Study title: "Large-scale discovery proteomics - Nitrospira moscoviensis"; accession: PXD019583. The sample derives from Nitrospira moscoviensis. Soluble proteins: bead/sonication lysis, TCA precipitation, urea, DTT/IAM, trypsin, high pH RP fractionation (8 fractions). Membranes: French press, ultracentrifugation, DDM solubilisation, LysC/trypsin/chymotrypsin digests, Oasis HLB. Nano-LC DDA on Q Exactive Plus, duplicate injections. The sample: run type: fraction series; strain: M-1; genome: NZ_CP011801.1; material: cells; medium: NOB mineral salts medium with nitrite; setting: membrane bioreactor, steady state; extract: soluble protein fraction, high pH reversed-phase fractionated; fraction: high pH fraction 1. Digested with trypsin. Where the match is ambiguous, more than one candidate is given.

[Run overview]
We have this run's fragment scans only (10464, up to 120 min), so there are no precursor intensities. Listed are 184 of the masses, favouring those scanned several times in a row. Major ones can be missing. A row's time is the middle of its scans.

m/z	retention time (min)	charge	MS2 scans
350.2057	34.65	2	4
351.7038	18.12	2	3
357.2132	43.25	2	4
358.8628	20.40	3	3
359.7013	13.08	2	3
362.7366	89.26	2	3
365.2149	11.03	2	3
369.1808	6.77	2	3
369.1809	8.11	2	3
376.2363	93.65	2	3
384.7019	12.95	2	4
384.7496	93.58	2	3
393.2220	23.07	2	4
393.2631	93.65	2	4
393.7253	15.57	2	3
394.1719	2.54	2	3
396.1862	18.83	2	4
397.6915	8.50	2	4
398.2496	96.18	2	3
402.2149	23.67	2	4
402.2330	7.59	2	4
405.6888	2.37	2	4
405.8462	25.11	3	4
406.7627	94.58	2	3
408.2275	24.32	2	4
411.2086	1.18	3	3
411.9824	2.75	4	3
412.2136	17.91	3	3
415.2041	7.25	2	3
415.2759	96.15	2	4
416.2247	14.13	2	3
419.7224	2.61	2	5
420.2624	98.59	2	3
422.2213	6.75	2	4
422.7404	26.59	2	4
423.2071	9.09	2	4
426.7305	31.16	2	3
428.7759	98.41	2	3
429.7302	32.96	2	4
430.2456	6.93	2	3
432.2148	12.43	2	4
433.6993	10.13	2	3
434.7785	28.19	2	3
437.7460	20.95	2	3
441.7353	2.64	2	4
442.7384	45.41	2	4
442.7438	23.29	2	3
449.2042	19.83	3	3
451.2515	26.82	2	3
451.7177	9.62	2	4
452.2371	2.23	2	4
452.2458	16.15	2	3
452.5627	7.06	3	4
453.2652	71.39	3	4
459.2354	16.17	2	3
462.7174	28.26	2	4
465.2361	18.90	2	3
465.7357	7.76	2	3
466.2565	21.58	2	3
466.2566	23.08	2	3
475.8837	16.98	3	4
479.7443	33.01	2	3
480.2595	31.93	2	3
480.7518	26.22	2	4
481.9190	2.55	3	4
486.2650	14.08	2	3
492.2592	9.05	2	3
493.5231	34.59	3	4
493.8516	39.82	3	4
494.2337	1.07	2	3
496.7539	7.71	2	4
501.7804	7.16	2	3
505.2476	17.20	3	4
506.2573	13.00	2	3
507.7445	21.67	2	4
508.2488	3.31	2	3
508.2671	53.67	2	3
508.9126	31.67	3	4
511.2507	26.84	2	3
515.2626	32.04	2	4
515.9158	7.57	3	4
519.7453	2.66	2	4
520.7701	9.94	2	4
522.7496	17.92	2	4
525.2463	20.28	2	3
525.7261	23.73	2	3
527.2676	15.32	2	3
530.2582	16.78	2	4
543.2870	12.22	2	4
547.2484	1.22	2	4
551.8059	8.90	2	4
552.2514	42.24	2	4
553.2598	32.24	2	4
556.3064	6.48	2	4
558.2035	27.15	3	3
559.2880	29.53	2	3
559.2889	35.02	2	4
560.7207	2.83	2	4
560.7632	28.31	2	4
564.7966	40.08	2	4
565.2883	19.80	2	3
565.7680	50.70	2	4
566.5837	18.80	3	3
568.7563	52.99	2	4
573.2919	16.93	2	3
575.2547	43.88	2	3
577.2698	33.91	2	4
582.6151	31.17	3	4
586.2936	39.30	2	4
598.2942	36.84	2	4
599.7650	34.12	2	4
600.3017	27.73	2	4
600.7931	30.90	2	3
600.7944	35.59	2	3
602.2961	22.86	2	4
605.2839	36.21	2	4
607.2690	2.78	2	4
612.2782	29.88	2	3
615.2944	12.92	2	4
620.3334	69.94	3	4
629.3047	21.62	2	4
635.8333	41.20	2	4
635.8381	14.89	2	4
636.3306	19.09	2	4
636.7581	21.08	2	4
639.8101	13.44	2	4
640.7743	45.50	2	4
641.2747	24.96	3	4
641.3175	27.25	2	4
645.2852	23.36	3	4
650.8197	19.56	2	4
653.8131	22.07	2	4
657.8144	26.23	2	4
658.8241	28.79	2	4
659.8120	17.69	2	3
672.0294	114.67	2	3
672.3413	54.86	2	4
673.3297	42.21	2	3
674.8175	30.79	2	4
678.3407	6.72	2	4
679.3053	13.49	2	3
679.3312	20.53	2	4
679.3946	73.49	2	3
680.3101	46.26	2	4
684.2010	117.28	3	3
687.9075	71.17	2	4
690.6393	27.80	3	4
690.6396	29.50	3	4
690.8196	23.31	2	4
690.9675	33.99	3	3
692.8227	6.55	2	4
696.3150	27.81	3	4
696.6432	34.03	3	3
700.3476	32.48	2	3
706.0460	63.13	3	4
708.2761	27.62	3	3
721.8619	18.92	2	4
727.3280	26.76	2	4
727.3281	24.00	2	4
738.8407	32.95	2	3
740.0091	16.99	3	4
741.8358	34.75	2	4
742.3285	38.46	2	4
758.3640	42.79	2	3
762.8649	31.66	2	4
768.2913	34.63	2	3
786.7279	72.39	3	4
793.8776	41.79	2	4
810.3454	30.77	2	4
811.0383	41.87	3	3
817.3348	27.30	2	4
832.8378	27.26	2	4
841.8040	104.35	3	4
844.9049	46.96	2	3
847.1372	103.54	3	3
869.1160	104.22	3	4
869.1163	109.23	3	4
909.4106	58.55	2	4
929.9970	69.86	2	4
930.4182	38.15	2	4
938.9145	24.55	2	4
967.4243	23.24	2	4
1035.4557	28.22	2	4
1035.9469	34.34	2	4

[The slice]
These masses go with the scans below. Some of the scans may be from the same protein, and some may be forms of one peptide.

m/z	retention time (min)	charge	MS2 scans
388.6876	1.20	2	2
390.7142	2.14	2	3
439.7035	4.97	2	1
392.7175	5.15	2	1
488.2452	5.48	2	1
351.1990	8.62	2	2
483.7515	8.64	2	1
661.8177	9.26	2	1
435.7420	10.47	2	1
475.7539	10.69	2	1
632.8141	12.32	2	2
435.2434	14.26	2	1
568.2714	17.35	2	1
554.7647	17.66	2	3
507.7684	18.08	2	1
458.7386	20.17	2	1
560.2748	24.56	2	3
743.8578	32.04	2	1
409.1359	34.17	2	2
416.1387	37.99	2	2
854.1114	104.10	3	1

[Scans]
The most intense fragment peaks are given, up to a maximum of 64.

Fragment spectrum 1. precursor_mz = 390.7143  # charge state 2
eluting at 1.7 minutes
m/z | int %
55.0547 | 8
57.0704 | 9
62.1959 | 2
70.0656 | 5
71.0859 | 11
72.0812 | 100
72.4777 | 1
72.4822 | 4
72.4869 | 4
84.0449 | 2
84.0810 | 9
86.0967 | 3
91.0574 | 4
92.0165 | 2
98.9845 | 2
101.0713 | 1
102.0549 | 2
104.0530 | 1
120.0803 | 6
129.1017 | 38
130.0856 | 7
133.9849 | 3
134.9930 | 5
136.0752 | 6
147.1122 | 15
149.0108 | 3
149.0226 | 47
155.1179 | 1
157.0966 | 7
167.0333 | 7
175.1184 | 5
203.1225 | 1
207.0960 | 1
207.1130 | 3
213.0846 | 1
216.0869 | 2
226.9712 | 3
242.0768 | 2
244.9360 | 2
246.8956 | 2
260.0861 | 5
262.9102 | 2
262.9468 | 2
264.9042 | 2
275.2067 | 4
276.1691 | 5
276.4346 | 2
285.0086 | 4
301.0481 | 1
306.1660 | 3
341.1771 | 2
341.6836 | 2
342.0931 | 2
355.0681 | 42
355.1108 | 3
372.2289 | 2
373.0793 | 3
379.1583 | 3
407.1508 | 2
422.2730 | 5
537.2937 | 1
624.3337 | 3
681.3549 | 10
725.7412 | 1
Hits: {"VGSDFKK": 0.98}
Protein: Putative 2,3-bisphosphoglycerate-independent phosphoglycerate mutase (apgM, A0A0K2GIS0)
Peak assignments: Imm-V = 72.08, Imm-K-NH3 = 84.08, Imm-F = 120.08, a2 = 129.10, y1-NH3 = 130.09, y1 = 147.11, b2 = 157.10, internal GSD-H2O = 242.08, internal GSD = 260.09, y2 = 275.21, internal FK = 276.17, y6++ = 341.18, y3 = 422.27, y5 = 624.33, y6 = 681.35

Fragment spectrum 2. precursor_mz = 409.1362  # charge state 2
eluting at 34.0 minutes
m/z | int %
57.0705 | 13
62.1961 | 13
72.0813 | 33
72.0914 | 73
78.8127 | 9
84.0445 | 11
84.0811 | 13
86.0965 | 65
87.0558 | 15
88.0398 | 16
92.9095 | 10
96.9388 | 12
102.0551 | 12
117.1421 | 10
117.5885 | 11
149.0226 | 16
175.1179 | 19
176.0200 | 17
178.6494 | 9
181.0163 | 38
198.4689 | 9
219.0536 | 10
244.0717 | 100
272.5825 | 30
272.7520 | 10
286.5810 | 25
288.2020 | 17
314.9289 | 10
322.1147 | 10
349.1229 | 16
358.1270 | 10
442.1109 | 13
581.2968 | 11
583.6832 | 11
Hits: no confident match

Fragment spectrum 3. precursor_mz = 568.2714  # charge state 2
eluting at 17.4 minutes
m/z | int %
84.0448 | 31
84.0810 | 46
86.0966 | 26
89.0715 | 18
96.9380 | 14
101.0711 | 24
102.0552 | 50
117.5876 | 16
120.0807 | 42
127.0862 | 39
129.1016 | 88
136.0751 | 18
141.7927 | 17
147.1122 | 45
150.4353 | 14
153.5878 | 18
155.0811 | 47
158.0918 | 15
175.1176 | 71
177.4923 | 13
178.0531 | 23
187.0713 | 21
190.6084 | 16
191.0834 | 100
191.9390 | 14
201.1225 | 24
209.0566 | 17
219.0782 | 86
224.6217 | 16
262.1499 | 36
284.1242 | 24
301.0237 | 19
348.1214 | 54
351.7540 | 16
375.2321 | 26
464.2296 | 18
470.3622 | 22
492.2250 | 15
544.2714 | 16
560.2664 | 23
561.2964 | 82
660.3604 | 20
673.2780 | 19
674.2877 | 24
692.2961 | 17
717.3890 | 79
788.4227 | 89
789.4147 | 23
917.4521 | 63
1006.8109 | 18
Hits: {"M[Oxidation]AEAGVGETVR": 0.99}
Protein: Putative Efflux transporter, membrane fusion protein (NITMOv2_4292, A0A0K2GIH5)
Peak assignments: Imm-E-H2O = 84.04, Imm-E = 102.06, b2-CH4SO = 155.08, y1-NH3 = 158.09, y1 = 175.12, internal GE = 187.07, a2 = 191.08, internal TV = 201.12, b2 = 219.08, b3-CH4SO = 284.12, b3 = 348.12, y3 = 375.23, y5-NH3 = 544.27, y5 = 561.30, y6 = 660.36, y7 = 717.39, y8 = 788.42, y9 = 917.45

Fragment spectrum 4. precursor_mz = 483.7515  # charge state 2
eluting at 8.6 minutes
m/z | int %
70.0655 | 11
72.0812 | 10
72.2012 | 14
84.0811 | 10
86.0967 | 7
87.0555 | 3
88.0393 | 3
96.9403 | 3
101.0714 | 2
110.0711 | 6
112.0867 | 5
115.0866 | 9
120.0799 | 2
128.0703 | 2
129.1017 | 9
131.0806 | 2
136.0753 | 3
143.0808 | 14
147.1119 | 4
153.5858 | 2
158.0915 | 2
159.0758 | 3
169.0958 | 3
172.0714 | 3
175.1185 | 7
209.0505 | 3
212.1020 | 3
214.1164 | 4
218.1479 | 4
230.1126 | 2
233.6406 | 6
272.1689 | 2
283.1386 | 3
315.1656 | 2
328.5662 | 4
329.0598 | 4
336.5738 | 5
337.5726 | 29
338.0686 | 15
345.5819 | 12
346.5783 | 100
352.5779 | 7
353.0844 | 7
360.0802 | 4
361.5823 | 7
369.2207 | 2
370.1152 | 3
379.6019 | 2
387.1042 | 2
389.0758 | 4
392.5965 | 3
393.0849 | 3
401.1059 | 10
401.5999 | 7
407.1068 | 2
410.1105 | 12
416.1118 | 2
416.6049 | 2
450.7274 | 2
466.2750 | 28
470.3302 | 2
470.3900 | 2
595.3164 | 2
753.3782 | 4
Hits: {"AAASAEPPPR": 0.99}
Protein: Lipoprotein (NITMOv2_4581, A0A0K2GJC6)
Peak assignments: Imm-P = 70.07, Imm-R-NH3 = 112.09, a2 = 115.09, b2 = 143.08, y1-NH3 = 158.09, y1 = 175.12, b3 = 214.12, y2 = 272.17, b4-H2O = 283.14, y3 = 369.22, y4 = 466.28, y5 = 595.32, y7 = 753.38

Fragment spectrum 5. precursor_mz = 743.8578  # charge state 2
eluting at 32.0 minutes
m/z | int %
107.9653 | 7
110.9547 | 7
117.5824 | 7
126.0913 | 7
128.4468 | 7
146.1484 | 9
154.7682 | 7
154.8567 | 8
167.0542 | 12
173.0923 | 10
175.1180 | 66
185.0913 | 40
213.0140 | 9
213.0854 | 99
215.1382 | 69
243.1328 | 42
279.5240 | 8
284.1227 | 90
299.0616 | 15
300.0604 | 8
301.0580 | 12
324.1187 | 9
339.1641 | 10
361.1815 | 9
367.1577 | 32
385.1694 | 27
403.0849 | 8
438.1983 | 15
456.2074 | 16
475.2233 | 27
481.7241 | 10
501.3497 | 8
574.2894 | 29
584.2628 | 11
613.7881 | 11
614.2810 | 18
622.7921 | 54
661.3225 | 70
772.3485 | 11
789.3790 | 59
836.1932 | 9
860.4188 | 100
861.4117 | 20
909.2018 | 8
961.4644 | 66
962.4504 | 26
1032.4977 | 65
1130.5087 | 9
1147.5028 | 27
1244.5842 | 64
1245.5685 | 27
Hits: {"LEPDATAQSVNADR": 0.99}
Protein: Bifunctional NAD(P)H-hydrate repair enzyme (nnr, A0A0K2GIS6)
Peak assignments: internal AT = 173.09, y1 = 175.12, internal PD-CO = 185.09, internal PD = 213.09, a2 = 215.14, b2 = 243.13, internal PDA = 284.12, y3 = 361.18, internal PDAT = 385.17, internal PDATA = 456.21, y4 = 475.22, y5 = 574.29, internal PDATAQ = 584.26, y12-H2O++ = 613.79, y12-NH3++ = 614.28, y12++ = 622.79, y6 = 661.32, y7-NH3 = 772.35, y7 = 789.38, y8 = 860.42, y9 = 961.46, y10 = 1032.50, y11-NH3 = 1130.51, y12 = 1244.58

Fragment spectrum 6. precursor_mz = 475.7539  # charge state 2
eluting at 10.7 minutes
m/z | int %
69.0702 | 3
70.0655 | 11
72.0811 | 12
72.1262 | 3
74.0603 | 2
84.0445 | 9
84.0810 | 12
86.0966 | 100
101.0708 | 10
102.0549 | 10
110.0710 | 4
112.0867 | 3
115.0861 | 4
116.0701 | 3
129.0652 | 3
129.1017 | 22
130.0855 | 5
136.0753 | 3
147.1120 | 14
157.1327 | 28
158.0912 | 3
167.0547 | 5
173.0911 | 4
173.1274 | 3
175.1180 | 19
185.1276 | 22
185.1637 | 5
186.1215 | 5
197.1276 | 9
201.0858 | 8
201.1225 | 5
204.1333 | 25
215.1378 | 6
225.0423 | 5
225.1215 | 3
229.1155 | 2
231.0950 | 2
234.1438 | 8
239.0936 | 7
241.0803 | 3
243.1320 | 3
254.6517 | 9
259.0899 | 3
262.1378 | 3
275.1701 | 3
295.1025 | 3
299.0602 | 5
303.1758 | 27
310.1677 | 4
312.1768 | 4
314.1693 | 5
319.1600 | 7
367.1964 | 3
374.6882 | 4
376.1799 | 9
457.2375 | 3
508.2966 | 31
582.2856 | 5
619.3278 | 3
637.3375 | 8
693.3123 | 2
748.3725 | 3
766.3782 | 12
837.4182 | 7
Hits: {"LAEEPVHR": 0.99}
Protein: TldD/PmbA family protein (NITMOv2_4831, A0A0K2GK14)
Peak assignments: Imm-P = 70.07, Imm-V = 72.08, Imm-E-H2O = 84.04, Imm-L/I = 86.10, Imm-E = 102.05, Imm-H = 110.07, Imm-R-NH3 = 112.09, a2 = 157.13, y1-NH3 = 158.09, internal AE-CO = 173.09, y1 = 175.12, b2 = 185.13, internal PV = 197.13, internal AE = 201.09, internal EE-CO = 231.10, internal EE-H2O = 241.08, y4++ = 254.65, internal EE = 259.09, y5-H2O++ = 310.17, y2 = 312.18, b3 = 314.17, y6-H2O++ = 374.69, y4 = 508.30, y5-H2O = 619.33, y5 = 637.34, y6-H2O = 748.37, y6 = 766.38, y7 = 837.42

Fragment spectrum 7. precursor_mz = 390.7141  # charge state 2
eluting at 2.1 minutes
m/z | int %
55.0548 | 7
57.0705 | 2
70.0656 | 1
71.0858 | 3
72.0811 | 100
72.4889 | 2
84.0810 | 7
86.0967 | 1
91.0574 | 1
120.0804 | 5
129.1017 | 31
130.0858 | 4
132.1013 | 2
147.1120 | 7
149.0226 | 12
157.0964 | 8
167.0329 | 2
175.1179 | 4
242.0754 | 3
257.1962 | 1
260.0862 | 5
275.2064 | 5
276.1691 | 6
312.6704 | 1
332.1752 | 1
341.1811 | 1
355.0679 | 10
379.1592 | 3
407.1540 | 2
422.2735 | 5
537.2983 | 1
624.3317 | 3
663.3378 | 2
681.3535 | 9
The same precursor as scan 1 and at about the same time. Shared peaks include that scan's b2, y1, y2, y3, y5, y6 and y6++.
Hits: {"VGSDFKK": 0.99}
Protein: Putative 2,3-bisphosphoglycerate-independent phosphoglycerate mutase (apgM, A0A0K2GIS0)
Peak assignments: Imm-V = 72.08, Imm-K-NH3 = 84.08, Imm-F = 120.08, a2 = 129.10, y1-NH3 = 130.09, y1 = 147.11, b2 = 157.10, internal GSD-H2O = 242.08, y2-H2O = 257.20, internal GSD = 260.09, y2 = 275.21, internal FK = 276.17, y5++ = 312.67, y6-H2O++ = 332.18, y6++ = 341.18, internal GSDF = 407.15, y3 = 422.27, y4 = 537.30, y5 = 624.33, y6-H2O = 663.34, y6 = 681.35

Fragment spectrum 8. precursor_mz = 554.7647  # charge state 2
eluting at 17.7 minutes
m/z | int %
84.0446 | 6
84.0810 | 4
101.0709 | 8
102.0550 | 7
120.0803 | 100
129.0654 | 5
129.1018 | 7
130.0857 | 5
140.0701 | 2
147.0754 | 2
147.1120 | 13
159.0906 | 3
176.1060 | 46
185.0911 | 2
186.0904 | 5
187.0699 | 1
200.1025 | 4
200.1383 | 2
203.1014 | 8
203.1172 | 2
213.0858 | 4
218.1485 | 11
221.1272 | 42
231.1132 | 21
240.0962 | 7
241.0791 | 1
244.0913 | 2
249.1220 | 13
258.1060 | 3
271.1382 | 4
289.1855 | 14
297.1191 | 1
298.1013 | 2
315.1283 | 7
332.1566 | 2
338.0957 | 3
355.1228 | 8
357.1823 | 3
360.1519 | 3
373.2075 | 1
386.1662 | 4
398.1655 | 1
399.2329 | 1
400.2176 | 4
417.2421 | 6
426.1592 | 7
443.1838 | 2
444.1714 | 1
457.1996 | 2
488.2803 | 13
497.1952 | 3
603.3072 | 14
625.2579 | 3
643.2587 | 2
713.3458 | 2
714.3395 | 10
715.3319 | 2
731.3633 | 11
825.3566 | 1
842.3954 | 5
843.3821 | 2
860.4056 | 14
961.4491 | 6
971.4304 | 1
Hits: {"FTEQDAQAAK": 0.99}
Protein: Putative 2,3-bisphosphoglycerate-independent phosphoglycerate mutase (apgM, A0A0K2GIS0)
Peak assignments: Imm-E-H2O = 84.04, Imm-K-NH3 = 84.08, Imm-Q = 101.07, Imm-E = 102.06, Imm-F = 120.08, y1-H2O = 129.10, y1-NH3 = 130.09, y1 = 147.11, internal DA = 187.07, internal AQ = 200.10, y2-H2O = 200.14, y2 = 218.15, a2 = 221.13, b2-H2O = 231.11, internal EQ-H2O = 240.10, internal QD = 244.09, b2 = 249.12, internal EQ = 258.11, internal AQA = 271.14, y3 = 289.19, internal QDA = 315.13, y7-H2O++ = 357.18, b3-H2O = 360.15, internal DAQA = 386.17, y4-H2O = 399.23, y4-NH3 = 400.22, y4 = 417.24, internal QDAQ = 443.18, internal EQDA = 444.17, y5 = 488.28, y6 = 603.31, y7-NH3 = 714.34, y7 = 731.36, y8-H2O = 842.40, y8-NH3 = 843.38, y8 = 860.41, y9 = 961.45

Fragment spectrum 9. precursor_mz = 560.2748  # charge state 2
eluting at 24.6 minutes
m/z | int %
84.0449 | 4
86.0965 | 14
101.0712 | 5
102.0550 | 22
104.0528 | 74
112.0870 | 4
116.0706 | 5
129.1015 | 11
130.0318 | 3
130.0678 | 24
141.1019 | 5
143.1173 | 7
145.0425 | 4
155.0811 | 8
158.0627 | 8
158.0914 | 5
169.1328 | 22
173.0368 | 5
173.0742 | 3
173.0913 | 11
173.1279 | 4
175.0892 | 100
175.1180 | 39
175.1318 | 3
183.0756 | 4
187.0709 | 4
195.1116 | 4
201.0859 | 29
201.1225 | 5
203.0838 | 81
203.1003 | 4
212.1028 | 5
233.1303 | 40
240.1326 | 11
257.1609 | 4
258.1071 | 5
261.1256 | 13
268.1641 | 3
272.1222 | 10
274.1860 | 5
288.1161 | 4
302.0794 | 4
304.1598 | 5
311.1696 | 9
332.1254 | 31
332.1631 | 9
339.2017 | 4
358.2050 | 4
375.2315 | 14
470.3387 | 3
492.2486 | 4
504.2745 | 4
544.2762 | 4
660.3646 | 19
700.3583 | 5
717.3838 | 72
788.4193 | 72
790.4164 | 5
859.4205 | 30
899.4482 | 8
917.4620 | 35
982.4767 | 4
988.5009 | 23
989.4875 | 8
Against scan 3, this peptide measures about 15.99 Da lighter. Shared peaks include scan 3's y1, y3, y6, y7, y8 and y9. Moved by the same mass: scan 3's b2 to 203.08, b3 to 332.13.
Hits: {"MAEAGVGETVR": 0.99}
Protein: Putative Efflux transporter, membrane fusion protein (NITMOv2_4292, A0A0K2GIH5)
Peak assignments: Imm-E-H2O = 84.04, Imm-E = 102.06, Imm-M = 104.05, Imm-R-NH3 = 112.09, y1-NH3 = 158.09, internal AE-CO = 173.09, internal TV-CO = 173.13, a2 = 175.09, y1 = 175.12, internal AE-H2O = 183.08, internal GE = 187.07, internal AE = 201.09, internal TV = 201.12, b2 = 203.08, y2-NH3 = 257.16, internal EAG = 258.11, internal AEA = 272.12, y2 = 274.19, internal GET = 288.12, b3 = 332.13, y3-NH3 = 358.21, y3 = 375.23, y4 = 504.27, y6 = 660.36, y7-NH3 = 700.36, y7 = 717.38, y8 = 788.42, y9-H2O = 899.45, y9 = 917.46, y10 = 988.50

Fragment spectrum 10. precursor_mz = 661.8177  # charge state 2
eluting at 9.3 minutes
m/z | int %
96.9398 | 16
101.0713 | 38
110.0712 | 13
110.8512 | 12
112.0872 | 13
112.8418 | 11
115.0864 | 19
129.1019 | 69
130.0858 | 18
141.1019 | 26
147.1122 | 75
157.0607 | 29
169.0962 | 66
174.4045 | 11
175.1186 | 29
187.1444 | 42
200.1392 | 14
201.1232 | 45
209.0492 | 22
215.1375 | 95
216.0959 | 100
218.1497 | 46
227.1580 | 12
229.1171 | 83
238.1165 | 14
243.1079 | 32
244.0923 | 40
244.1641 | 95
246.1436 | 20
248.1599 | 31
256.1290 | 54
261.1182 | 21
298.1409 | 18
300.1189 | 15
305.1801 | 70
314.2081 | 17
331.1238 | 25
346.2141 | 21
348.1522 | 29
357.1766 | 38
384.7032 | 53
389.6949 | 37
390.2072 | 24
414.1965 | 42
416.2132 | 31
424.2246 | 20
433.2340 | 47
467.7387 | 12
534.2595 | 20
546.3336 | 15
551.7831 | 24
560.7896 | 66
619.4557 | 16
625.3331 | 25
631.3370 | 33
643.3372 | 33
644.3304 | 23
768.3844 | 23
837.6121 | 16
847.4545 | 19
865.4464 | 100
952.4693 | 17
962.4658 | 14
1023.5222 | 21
Hits: {"SDPASPHGEVQAK": 0.99}
Protein: AMP-dependent synthetase and ligase (NITMOv2_2743, A0A0K2GDX8)
Peak assignments: Imm-Q = 101.07, Imm-H = 110.07, y1-H2O = 129.10, y1-NH3 = 130.09, y1 = 147.11, y2-H2O = 200.14, y2-NH3 = 201.12, y2 = 218.15, internal PAS-H2O = 238.12, internal PAS = 256.13, b3 = 300.12, y3 = 346.21, internal EVQ = 357.18, y7++ = 384.70, internal GEVQ = 414.20, y8-H2O++ = 424.22, y8++ = 433.23, y9-H2O++ = 467.74, y11-H2O++ = 551.78, y11++ = 560.79, y6 = 631.34, y8-H2O = 847.45, y8 = 865.45, y9 = 952.47, y10 = 1023.52

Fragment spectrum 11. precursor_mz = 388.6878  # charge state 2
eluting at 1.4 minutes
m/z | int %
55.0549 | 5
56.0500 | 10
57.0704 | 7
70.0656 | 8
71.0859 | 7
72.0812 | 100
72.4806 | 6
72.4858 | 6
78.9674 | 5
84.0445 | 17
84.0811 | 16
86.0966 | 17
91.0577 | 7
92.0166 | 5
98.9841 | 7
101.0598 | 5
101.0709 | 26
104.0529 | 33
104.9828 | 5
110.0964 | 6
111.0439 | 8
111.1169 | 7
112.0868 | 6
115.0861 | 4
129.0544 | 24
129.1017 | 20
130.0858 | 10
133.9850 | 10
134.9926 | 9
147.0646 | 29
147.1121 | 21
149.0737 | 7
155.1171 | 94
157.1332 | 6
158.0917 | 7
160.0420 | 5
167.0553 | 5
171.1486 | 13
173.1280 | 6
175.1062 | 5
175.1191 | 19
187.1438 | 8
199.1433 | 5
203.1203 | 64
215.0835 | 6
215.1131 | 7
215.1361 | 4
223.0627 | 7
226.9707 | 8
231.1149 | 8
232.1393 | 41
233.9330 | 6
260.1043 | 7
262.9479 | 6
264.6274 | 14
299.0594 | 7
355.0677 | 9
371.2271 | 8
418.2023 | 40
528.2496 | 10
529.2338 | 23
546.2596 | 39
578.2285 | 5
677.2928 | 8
Hits: {"VMQGEGR": 0.98}
Protein: TldD/PmbA family protein (NITMOv2_4831, A0A0K2GK14)
Peak assignments: Imm-V = 72.08, Imm-E-H2O = 84.04, Imm-Q = 101.07, Imm-M = 104.05, Imm-R-NH3 = 112.09, y1-NH3 = 158.09, y1 = 175.12, a2 = 203.12, y2-NH3 = 215.11, b2 = 231.11, y2 = 232.14, internal MQ = 260.10, y5-H2O++ = 264.63, y4 = 418.20, y5-H2O = 528.25, y5-NH3 = 529.23, y5 = 546.26

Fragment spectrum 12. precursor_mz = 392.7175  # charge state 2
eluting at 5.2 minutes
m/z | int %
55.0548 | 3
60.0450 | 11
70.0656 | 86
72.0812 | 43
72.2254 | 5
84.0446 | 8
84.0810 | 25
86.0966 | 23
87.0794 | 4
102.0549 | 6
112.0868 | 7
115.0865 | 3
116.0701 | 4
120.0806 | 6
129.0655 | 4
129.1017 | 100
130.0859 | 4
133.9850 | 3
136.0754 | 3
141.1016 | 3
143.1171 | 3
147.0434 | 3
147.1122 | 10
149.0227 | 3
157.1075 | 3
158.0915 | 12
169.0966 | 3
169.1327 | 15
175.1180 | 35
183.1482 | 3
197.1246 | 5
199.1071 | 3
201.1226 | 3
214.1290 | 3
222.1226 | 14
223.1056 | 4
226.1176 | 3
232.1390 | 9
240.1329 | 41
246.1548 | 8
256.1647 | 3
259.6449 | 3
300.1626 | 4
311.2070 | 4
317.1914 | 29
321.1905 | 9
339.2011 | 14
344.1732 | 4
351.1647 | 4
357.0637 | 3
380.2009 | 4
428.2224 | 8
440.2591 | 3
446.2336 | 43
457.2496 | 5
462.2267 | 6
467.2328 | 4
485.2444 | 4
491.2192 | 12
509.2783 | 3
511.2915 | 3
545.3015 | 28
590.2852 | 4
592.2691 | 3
Hits: {"[Gln->pyro-Glu]-QKVEAAR": 0.99}
Protein: Putative Efflux transporter, membrane fusion protein (NITMOv2_4292, A0A0K2GIH5)
Peak assignments: Imm-V = 72.08, a1 = 84.04, Imm-K-NH3 = 84.08, Imm-E = 102.05, Imm-R-NH3 = 112.09, y1-H2O = 157.11, y1-NH3 = 158.09, y1 = 175.12, b2-H2O = 222.12, b2-NH3 = 223.11, b2 = 240.13, y2 = 246.15, y3-NH3 = 300.16, a3 = 311.21, y3 = 317.19, b3-H2O = 321.19, b3 = 339.20, y4-H2O = 428.22, y4 = 446.23, y5 = 545.30

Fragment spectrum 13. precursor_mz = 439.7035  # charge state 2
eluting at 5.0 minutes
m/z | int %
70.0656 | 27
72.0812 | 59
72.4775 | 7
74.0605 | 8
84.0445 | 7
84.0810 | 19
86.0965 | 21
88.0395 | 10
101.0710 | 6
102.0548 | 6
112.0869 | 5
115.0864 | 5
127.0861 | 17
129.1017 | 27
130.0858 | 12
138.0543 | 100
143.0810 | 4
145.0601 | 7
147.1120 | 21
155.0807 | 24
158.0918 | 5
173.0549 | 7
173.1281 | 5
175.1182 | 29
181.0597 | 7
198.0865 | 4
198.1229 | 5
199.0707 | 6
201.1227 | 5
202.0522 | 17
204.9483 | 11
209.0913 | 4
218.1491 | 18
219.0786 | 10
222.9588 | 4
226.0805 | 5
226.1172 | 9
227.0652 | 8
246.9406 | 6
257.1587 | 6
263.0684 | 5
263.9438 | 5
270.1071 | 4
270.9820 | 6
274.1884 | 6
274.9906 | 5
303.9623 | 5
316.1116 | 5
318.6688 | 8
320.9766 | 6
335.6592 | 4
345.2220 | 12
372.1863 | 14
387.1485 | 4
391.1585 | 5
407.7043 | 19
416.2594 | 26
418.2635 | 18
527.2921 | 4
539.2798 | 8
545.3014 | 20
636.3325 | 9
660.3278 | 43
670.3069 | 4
Hits: {"AM[Oxidation]DEAAVR": 0.99}
Protein: Methylamine utilization protein MauG (ccA1, A0A0K2G8U7)
Peak assignments: Imm-V = 72.08, Imm-E-H2O = 84.04, Imm-D = 88.04, Imm-E = 102.05, Imm-R-NH3 = 112.09, b2-CH4SO = 155.08, y1-NH3 = 158.09, y1 = 175.12, b2 = 219.08, y2-NH3 = 257.16, b3-CH4SO = 270.11, y2 = 274.19, internal DEA = 316.11, y3 = 345.22, internal DEAA = 387.15, prec-CH4SO++ = 407.70, y4 = 416.26, y5-H2O = 527.29, y5 = 545.30, y6 = 660.33

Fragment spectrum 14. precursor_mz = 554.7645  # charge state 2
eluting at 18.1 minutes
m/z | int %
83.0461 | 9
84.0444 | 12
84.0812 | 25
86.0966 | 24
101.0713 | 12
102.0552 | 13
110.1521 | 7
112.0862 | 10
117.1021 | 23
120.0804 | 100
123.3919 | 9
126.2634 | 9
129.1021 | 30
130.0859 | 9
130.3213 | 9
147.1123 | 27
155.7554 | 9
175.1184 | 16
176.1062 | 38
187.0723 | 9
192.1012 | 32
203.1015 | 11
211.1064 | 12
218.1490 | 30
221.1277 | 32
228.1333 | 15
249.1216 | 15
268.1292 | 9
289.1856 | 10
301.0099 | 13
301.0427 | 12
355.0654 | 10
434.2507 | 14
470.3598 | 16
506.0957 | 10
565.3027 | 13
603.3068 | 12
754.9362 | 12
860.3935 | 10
Same precursor as scan 8 and at about the same time. Recurring here: that scan's b2, y1, y2, y3 and y6.
Hits: {"FTEQDAQAAK": 0.99}
Protein: Putative 2,3-bisphosphoglycerate-independent phosphoglycerate mutase (apgM, A0A0K2GIS0)
Peak assignments: Imm-E-H2O = 84.04, Imm-K-NH3 = 84.08, Imm-Q = 101.07, Imm-E = 102.06, Imm-F = 120.08, y1-H2O = 129.10, y1-NH3 = 130.09, y1 = 147.11, y2 = 218.15, a2 = 221.13, b2 = 249.12, y3 = 289.19, y6 = 603.31

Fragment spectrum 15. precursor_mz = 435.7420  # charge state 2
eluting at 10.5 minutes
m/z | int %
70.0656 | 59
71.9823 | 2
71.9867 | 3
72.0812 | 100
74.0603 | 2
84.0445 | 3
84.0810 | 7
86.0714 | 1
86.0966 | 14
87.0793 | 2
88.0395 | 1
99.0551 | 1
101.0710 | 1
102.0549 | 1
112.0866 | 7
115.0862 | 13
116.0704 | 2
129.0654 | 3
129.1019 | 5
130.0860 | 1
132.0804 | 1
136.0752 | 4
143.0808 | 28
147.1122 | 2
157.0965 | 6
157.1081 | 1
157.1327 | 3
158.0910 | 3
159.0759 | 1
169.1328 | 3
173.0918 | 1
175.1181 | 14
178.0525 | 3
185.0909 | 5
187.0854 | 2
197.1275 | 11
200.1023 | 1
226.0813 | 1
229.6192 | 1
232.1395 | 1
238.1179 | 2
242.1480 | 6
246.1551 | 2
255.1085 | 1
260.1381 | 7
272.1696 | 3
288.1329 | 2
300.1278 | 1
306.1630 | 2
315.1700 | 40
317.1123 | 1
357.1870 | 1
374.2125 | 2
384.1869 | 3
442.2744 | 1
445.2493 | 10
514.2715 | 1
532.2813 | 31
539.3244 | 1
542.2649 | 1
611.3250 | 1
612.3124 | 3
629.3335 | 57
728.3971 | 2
Hits: {"AAVPSAQAR": 0.99}
Protein: Putative Efflux transporter, membrane fusion protein (NITMOv2_4292, A0A0K2GIH5)
Peak assignments: Imm-P = 70.07, Imm-V = 72.08, Imm-Q-NH3 = 84.04, Imm-Q = 101.07, Imm-R-NH3 = 112.09, a2 = 115.09, b2 = 143.08, internal PS-CO = 157.10, y1-H2O = 157.11, y1-NH3 = 158.09, internal SA = 159.08, internal VP-CO = 169.13, y1 = 175.12, internal PS = 185.09, internal VP = 197.13, internal AQ = 200.10, b3 = 242.15, y2 = 246.16, y6-H2O++ = 306.16, y6++ = 315.17, y3-NH3 = 357.19, y3 = 374.21, internal PSAQ = 384.19, y4 = 445.25, y5-H2O = 514.27, y5 = 532.28, y6-H2O = 611.33, y6-NH3 = 612.31, y6 = 629.33, y7 = 728.40

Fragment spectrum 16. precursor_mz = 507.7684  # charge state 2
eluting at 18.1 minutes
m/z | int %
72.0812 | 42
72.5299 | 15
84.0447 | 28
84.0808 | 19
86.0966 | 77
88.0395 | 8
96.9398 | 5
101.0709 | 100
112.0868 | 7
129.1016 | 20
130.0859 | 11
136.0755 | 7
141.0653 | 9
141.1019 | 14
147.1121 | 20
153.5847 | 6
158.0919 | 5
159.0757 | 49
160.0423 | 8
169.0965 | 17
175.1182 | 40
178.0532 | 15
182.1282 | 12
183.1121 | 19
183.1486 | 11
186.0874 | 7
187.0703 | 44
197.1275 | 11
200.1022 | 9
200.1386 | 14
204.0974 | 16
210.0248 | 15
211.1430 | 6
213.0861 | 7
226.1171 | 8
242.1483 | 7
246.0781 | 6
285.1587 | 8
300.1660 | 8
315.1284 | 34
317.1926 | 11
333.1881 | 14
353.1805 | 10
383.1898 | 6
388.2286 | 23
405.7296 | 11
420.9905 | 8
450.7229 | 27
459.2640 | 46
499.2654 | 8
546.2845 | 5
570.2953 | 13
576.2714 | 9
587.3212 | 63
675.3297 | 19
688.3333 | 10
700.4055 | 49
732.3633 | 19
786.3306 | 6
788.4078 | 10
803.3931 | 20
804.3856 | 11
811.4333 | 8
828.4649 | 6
Hits: {"DAQLQAAAAR": 0.99}
Protein: Putative ABC-type transport system, ATPase component (NITMOv2_4056, A0A0K2GHL6)
Peak assignments: Imm-Q-NH3 = 84.04, Imm-L/I = 86.10, a1 = 88.04, Imm-Q = 101.07, Imm-R-NH3 = 112.09, y1-NH3 = 158.09, a2 = 159.08, y1 = 175.12, b2 = 187.07, internal AQ = 200.10, internal QL = 242.15, y3-NH3 = 300.17, b3 = 315.13, y3 = 317.19, y4 = 388.23, y5 = 459.26, y6-NH3 = 570.30, y6 = 587.32, y7 = 700.41, y8-NH3 = 811.43, y8 = 828.46

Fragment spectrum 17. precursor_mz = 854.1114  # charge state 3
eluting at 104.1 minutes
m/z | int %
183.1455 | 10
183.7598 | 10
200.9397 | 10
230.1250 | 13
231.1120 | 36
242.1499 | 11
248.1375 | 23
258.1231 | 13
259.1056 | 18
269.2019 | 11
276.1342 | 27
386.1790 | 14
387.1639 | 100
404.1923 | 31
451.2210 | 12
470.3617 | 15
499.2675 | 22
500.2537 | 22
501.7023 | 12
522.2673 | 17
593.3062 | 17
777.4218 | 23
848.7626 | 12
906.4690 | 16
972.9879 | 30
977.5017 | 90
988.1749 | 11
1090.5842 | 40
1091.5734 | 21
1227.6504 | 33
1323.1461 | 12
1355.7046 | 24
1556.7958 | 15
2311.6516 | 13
Hits: {"QFQLVFGGGASLQHIAEAIAAFER": 0.99}
Protein: Methylamine utilization protein MauG (ccA1, A0A0K2G8U7)
Peak assignments: internal QL = 242.15, a2 = 248.14, b2-H2O = 258.12, b2-NH3 = 259.11, b2 = 276.13, b3-H2O = 386.18, b3-NH3 = 387.16, b3 = 404.19, y3 = 451.22, b4-H2O = 499.27, b4-NH3 = 500.25, y4 = 522.27, y5 = 593.31, y7 = 777.42, y8 = 906.47, y19++ = 972.99, y9 = 977.50, y10 = 1090.58, y11 = 1227.65, y12 = 1355.70

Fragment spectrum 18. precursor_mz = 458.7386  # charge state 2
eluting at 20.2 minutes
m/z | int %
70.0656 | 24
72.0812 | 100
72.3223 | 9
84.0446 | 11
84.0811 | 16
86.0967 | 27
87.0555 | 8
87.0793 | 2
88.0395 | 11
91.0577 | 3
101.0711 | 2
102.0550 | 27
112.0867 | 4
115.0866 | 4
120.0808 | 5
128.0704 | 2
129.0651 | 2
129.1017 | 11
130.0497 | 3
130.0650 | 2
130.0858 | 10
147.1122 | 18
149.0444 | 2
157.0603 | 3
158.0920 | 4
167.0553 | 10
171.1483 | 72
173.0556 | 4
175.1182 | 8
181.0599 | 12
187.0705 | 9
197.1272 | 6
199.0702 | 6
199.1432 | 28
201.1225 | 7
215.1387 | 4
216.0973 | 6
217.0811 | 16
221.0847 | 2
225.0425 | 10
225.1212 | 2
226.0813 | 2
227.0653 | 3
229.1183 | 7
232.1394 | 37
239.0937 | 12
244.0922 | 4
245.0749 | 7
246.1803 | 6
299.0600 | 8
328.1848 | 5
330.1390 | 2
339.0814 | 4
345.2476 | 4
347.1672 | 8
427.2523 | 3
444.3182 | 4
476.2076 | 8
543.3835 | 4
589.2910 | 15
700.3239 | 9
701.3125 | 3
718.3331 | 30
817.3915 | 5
Hits: {"VVEIEDGR": 0.99}
Protein: Putative ABC-type transport system, ATPase component (NITMOv2_4056, A0A0K2GHL6)
Peak assignments: Imm-V = 72.08, Imm-E-H2O = 84.04, Imm-L/I = 86.10, Imm-D = 88.04, Imm-E = 102.06, Imm-R-NH3 = 112.09, y1-NH3 = 158.09, a2 = 171.15, internal DG = 173.06, y1 = 175.12, b2 = 199.14, internal VE-CO = 201.12, internal ED-CO = 217.08, internal ED-H2O = 227.07, internal VE = 229.12, y2 = 232.14, internal ED = 245.07, b3 = 328.18, y3-NH3 = 330.14, y3 = 347.17, y4 = 476.21, y5 = 589.29, y6-H2O = 700.32, y6-NH3 = 701.31, y6 = 718.33

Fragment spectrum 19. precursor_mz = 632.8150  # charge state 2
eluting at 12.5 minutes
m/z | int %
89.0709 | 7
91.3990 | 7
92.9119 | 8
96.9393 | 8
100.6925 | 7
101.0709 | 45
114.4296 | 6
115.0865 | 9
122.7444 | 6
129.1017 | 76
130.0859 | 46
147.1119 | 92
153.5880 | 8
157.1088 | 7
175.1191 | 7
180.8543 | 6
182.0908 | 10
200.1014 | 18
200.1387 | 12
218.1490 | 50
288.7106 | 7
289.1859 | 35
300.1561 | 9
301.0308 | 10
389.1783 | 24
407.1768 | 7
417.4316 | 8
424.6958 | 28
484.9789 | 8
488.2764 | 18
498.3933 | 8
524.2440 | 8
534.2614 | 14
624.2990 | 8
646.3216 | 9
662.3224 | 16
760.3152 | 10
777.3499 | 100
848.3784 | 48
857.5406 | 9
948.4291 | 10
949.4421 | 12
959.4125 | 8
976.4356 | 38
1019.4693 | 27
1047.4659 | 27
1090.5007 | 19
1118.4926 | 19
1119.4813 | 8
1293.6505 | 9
Against scan 8, the neutral mass is about 156.10 Da heavier. Recurring here: scan 8's y1, y2, y3 and y5.
Hits: {"RFTEQDAQAAK": 0.99}
Protein: Putative 2,3-bisphosphoglycerate-independent phosphoglycerate mutase (apgM, A0A0K2GIS0)
Peak assignments: Imm-Q = 101.07, y1-H2O = 129.10, y1-NH3 = 130.09, y1 = 147.11, internal AQ = 200.10, y2-H2O = 200.14, y2 = 218.15, y3 = 289.19, b6++ = 389.18, b7++ = 424.70, y5 = 488.28, b9++ = 524.24, b4 = 534.26, prec-NH3++ = 624.30, b5 = 662.32, b6-NH3 = 760.32, b6 = 777.35, b7 = 848.38, b8-NH3 = 959.41, b8 = 976.44, y10-H2O = 1090.50

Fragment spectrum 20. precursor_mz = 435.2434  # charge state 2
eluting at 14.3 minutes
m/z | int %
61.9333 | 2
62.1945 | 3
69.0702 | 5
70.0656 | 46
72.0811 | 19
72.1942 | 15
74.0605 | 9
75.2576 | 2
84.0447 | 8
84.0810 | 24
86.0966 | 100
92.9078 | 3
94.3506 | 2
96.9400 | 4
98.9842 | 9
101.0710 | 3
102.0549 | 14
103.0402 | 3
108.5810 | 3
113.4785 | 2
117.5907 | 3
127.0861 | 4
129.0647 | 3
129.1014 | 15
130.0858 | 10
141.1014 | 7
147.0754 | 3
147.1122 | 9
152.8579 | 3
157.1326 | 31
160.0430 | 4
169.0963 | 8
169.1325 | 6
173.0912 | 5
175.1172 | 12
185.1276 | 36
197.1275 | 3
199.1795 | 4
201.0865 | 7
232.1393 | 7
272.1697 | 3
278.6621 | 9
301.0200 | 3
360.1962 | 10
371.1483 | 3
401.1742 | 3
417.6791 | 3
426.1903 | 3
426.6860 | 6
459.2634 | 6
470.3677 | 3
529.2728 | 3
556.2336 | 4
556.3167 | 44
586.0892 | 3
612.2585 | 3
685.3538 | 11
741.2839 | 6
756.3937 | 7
Hits: {"IAEPVQGR": 0.99}
Protein: histidine kinase (NITMOv2_2683, A0A0K2GDR0)
Peak assignments: Imm-P = 70.07, Imm-V = 72.08, Imm-E-H2O = 84.04, Imm-L/I = 86.10, Imm-Q = 101.07, Imm-E = 102.05, a2 = 157.13, internal PV-CO = 169.13, internal AE-CO = 173.09, y1 = 175.12, b2 = 185.13, internal PV = 197.13, internal AE = 201.09, y2 = 232.14, y5++ = 278.66, y3 = 360.20, y4 = 459.26, y5 = 556.32, y6 = 685.35, y7 = 756.39

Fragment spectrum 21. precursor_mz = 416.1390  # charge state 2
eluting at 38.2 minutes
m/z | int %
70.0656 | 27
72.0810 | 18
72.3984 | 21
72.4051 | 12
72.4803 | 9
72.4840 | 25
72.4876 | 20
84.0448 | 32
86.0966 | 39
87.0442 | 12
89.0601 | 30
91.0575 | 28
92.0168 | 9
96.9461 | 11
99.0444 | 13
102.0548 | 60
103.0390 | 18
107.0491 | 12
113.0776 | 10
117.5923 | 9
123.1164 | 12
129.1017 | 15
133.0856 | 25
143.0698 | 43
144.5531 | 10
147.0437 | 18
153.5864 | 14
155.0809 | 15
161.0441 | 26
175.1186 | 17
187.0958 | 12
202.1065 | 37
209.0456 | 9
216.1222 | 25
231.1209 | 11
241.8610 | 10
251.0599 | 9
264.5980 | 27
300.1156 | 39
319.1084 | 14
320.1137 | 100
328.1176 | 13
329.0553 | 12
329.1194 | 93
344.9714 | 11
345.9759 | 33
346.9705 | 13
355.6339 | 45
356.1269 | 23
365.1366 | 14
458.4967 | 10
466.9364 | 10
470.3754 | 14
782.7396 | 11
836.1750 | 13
Hits: none found

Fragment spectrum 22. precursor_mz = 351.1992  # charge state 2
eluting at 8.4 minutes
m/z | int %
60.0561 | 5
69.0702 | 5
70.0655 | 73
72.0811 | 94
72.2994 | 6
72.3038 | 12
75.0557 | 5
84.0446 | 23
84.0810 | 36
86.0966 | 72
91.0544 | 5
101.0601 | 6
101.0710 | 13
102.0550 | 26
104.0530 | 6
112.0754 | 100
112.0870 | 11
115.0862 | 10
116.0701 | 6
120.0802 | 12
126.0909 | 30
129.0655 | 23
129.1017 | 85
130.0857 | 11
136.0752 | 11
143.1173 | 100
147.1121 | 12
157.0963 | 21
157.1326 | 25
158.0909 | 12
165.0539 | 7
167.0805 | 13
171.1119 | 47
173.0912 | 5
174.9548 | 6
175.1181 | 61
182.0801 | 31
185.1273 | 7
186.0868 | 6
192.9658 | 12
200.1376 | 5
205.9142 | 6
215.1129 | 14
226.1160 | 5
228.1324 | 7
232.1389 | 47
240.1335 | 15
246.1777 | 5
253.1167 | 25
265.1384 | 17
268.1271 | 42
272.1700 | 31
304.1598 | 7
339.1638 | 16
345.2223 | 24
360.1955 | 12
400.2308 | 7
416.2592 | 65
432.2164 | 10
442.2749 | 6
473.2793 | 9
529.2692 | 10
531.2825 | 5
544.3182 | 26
Hits: none found

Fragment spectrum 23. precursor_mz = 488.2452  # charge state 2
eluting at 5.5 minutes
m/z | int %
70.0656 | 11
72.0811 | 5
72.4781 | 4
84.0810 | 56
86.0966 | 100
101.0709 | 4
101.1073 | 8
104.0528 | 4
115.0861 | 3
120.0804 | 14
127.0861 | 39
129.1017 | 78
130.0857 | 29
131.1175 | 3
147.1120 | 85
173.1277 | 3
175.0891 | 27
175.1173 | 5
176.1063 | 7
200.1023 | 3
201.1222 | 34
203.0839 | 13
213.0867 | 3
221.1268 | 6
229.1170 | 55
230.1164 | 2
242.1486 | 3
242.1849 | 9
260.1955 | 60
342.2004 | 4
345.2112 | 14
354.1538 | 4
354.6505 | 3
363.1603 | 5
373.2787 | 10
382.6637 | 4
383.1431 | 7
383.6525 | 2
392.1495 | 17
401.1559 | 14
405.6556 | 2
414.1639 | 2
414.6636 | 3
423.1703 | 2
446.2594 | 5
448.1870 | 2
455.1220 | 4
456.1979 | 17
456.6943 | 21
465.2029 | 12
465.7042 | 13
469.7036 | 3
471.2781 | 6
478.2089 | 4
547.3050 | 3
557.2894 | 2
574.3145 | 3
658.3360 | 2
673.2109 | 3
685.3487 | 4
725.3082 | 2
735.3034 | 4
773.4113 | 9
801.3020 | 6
Hits: {"AMAQQTPTK": 0.90}
Protein: Putative ABC-type transport system, ATPase component (NITMOv2_4056, A0A0K2GHL6)
Peak assignments: Imm-P = 70.07, Imm-K-NH3 = 84.08, Imm-Q = 101.07, Imm-K = 101.11, Imm-M = 104.05, y1-H2O = 129.10, y1-NH3 = 130.09, y1 = 147.11, a2 = 175.09, b2 = 203.08, y3 = 345.21, y4 = 446.26, y5-NH3 = 557.29, y5 = 574.31, y6-NH3 = 685.35, y7 = 773.41

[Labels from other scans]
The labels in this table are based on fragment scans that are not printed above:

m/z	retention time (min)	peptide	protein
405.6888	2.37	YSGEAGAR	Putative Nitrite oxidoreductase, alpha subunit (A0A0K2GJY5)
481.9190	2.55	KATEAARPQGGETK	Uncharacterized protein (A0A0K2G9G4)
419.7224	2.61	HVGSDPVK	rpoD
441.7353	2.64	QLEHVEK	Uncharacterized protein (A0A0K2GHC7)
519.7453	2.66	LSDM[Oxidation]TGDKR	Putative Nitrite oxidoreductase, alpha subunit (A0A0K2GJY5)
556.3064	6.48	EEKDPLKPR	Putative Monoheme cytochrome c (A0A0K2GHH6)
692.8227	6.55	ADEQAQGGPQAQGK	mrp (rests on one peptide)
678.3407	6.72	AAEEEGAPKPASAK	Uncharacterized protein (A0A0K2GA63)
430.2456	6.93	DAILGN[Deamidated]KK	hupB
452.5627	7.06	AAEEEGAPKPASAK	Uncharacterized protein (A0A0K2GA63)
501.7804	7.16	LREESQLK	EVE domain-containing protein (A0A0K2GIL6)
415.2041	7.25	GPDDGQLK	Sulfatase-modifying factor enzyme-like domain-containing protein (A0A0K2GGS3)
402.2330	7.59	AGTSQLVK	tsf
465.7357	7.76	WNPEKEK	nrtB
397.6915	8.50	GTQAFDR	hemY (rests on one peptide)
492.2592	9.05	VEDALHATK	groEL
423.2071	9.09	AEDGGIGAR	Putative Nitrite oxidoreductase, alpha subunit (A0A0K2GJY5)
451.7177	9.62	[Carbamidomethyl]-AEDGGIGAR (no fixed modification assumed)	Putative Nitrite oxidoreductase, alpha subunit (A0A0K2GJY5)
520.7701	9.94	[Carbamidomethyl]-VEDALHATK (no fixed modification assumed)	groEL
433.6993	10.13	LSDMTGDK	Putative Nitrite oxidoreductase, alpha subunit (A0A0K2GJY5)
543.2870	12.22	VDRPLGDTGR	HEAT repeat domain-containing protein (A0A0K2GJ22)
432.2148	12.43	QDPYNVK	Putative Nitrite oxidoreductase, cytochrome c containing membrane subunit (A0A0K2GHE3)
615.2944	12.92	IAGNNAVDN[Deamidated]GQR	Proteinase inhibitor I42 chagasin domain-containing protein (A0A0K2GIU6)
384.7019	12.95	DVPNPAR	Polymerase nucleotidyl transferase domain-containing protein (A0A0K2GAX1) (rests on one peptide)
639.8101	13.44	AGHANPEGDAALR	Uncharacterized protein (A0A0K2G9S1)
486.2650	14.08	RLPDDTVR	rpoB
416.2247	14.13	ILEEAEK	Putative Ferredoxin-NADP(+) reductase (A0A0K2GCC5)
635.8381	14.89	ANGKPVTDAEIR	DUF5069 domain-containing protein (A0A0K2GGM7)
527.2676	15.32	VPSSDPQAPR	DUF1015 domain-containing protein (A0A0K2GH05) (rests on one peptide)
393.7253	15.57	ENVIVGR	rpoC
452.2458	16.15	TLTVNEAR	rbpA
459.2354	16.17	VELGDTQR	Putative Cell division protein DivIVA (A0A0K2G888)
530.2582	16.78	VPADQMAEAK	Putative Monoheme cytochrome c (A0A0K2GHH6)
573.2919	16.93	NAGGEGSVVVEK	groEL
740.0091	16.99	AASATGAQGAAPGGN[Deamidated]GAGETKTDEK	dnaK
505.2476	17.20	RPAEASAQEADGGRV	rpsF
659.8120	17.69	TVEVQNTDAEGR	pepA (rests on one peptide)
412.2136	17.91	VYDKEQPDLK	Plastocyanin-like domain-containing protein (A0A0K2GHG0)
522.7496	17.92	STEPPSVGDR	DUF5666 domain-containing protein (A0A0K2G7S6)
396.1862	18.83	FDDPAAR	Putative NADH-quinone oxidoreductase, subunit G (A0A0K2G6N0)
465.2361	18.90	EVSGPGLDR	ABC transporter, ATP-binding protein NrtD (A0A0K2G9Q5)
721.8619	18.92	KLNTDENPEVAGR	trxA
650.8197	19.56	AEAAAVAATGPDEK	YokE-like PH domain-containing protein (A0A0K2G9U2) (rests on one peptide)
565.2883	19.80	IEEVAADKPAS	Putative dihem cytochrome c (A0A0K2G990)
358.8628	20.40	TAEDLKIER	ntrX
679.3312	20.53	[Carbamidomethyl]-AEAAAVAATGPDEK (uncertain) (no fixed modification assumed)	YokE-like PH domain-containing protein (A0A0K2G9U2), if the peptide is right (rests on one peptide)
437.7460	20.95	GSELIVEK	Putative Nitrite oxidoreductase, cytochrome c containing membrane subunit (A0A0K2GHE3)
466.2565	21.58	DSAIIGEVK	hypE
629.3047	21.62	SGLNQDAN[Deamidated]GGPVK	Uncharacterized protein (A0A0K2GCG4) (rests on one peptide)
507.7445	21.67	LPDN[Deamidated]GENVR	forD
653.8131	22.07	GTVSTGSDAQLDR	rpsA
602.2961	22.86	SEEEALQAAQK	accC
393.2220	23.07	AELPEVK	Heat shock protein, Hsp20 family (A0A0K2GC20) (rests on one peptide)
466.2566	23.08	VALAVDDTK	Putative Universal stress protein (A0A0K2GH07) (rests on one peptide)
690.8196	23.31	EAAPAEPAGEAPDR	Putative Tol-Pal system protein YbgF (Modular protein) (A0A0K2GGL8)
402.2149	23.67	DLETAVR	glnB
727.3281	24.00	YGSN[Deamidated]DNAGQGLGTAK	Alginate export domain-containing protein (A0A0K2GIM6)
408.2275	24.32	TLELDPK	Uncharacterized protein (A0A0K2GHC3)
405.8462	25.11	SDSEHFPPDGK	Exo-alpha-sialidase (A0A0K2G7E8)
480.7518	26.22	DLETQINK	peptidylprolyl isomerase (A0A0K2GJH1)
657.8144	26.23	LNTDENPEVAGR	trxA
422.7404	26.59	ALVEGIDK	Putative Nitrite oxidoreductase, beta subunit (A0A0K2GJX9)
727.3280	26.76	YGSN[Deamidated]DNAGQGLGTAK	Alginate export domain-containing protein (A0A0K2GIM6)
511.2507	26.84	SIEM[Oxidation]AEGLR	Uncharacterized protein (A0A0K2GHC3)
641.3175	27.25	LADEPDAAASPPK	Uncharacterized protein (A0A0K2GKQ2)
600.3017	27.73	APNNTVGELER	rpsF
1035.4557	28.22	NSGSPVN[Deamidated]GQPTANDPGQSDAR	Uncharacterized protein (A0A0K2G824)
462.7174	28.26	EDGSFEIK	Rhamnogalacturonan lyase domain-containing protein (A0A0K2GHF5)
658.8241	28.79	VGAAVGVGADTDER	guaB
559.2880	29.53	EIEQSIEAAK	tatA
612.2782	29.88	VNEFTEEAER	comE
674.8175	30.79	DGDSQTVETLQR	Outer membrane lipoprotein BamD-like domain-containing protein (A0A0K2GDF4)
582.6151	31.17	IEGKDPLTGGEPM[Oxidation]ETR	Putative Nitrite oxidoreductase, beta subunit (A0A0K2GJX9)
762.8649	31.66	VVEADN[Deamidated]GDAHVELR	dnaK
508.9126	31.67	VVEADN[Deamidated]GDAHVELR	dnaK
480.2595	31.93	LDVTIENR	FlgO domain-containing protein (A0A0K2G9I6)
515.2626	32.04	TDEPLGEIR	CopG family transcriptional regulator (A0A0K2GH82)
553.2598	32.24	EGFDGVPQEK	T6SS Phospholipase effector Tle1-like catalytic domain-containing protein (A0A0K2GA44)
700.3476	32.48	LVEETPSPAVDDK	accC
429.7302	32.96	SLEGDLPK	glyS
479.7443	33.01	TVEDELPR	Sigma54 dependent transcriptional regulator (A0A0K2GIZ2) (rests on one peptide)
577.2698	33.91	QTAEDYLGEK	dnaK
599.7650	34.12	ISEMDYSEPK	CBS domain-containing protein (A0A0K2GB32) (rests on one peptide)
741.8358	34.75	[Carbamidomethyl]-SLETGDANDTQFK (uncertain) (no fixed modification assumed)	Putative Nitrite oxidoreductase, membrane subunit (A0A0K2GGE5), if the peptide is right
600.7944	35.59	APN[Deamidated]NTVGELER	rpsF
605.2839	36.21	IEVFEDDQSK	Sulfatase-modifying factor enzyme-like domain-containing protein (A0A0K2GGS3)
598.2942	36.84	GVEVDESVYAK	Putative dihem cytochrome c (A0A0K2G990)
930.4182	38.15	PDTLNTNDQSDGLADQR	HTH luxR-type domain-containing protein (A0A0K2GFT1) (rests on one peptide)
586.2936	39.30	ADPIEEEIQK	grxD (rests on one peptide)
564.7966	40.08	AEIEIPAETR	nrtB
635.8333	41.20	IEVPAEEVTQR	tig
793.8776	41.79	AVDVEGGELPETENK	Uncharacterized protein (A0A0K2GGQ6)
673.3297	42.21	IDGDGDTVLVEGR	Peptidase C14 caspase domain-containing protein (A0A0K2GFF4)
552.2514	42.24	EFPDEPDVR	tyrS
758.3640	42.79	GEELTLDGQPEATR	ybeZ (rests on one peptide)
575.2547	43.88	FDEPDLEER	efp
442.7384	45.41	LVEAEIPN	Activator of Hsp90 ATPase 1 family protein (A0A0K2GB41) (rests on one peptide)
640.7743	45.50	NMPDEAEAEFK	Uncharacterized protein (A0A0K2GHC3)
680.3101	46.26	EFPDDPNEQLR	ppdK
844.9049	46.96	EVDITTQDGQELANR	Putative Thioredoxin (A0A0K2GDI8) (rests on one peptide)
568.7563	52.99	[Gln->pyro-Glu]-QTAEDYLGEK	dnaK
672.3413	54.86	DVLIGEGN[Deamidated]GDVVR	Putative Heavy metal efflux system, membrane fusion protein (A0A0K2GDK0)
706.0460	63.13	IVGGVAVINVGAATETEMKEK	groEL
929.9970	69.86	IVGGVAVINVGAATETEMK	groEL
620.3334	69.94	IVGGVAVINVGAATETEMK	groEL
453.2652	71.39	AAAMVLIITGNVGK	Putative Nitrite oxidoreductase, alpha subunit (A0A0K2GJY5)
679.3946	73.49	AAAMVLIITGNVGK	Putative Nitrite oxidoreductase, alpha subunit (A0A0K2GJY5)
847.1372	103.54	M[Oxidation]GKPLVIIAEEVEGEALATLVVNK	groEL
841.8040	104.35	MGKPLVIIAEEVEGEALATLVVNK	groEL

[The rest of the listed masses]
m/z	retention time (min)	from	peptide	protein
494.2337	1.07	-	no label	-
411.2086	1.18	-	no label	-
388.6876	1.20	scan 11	VMQGEGR	TldD/PmbA family protein (A0A0K2GK14)
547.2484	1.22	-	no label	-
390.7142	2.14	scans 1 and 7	VGSDFKK	apgM
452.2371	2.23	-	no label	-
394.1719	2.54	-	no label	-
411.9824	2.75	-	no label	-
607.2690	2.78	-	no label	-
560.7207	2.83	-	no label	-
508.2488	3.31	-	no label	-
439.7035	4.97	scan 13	AM[Oxidation]DEAAVR	ccA1
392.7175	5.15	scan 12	[Gln->pyro-Glu]-QKVEAAR	Putative Efflux transporter, membrane fusion protein (A0A0K2GIH5)
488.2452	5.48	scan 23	AMAQQTPTK	Putative ABC-type transport system, ATPase component (A0A0K2GHL6)
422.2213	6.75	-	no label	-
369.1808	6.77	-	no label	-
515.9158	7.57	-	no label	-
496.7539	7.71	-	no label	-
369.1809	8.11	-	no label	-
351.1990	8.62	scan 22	no label	-
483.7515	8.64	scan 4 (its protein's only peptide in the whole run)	AAASAEPPPR	Lipoprotein (A0A0K2GJC6) (rests on one peptide)
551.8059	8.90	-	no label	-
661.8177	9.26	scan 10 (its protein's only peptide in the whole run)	SDPASPHGEVQAK	AMP-dependent synthetase and ligase (A0A0K2GDX8) (rests on one peptide)
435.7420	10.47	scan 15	AAVPSAQAR	Putative Efflux transporter, membrane fusion protein (A0A0K2GIH5)
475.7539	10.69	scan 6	LAEEPVHR	TldD/PmbA family protein (A0A0K2GK14)
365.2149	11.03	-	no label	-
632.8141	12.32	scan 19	RFTEQDAQAAK	apgM
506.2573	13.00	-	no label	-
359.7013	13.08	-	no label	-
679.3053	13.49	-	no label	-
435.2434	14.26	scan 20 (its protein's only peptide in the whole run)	IAEPVQGR	histidine kinase (A0A0K2GDR0) (rests on one peptide)
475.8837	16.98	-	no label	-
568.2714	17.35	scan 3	M[Oxidation]AEAGVGETVR	Putative Efflux transporter, membrane fusion protein (A0A0K2GIH5)
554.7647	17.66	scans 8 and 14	FTEQDAQAAK	apgM
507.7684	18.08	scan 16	DAQLQAAAAR	Putative ABC-type transport system, ATPase component (A0A0K2GHL6)
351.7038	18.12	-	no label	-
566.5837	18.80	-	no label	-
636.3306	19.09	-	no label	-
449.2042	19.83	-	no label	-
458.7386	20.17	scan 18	VVEIEDGR	Putative ABC-type transport system, ATPase component (A0A0K2GHL6)
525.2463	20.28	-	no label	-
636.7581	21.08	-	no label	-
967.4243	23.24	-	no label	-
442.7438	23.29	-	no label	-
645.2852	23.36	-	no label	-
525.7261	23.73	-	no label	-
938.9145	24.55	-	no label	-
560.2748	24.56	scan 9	MAEAGVGETVR	Putative Efflux transporter, membrane fusion protein (A0A0K2GIH5)
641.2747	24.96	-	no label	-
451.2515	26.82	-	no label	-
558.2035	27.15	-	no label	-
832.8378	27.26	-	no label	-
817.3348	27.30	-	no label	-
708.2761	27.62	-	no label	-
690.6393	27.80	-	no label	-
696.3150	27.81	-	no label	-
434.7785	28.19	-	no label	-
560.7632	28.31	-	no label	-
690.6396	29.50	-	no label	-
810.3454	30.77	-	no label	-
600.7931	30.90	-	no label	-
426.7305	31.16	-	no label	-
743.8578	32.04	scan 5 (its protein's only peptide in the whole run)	LEPDATAQSVNADR	nnr (rests on one peptide)
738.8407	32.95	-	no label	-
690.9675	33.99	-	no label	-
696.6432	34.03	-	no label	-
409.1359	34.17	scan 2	no label	-
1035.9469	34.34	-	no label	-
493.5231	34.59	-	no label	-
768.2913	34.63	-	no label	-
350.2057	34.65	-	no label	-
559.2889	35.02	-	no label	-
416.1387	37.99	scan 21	no label	-
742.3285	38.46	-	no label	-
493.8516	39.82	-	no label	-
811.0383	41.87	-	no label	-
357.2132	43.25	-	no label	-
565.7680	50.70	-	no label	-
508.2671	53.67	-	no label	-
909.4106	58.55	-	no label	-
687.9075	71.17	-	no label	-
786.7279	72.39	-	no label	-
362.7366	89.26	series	likely a PEG-type polymer or detergent, one of a series with steps of C2H4O	-
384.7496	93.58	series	likely a PEG-type polymer or detergent, one of a series with steps of C2H4O	-
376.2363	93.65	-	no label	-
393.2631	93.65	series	likely a PEG-type polymer or detergent, one of a series with steps of C2H4O	-
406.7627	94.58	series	likely a PEG-type polymer or detergent, one of a series with steps of C2H4O	-
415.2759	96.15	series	likely a PEG-type polymer or detergent, one of a series with steps of C2H4O	-
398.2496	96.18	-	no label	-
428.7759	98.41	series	likely a PEG-type polymer or detergent, one of a series with steps of C2H4O	-
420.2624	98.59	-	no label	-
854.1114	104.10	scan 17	QFQLVFGGGASLQHIAEAIAAFER	ccA1
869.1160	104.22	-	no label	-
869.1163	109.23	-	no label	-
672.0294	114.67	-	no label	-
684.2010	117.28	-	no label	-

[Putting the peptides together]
- Scans 1, 7, 8, 14 and 19: 3 peptides of Putative 2,3-bisphosphoglycerate-independent phosphoglycerate mutase (apgM, A0A0K2GIS0). These scans cover residues 108-114 and 376-386 of its 403 residues.
- Scans 3, 9, 12 and 15: 3 peptides of Putative Efflux transporter, membrane fusion protein (NITMOv2_4292, A0A0K2GIH5). These scans cover residues 171-179, 192-198 and 322-332 of its 478 residues.
- Scans 6 and 11: 2 peptides of TldD/PmbA family protein (NITMOv2_4831, A0A0K2GK14). These scans cover residues 102-109 and 478-484 of its 484 residues.
- Scans 13 and 17: 2 peptides of Methylamine utilization protein MauG (ccA1, A0A0K2G8U7). These scans cover residues 149-172 and 191-198 of its 331 residues.
- Scans 16, 18 and 23: 3 peptides of Putative ABC-type transport system, ATPase component (NITMOv2_4056, A0A0K2GHL6). These scans cover residues 208-217, 463-470 and 513-521 of its 613 residues.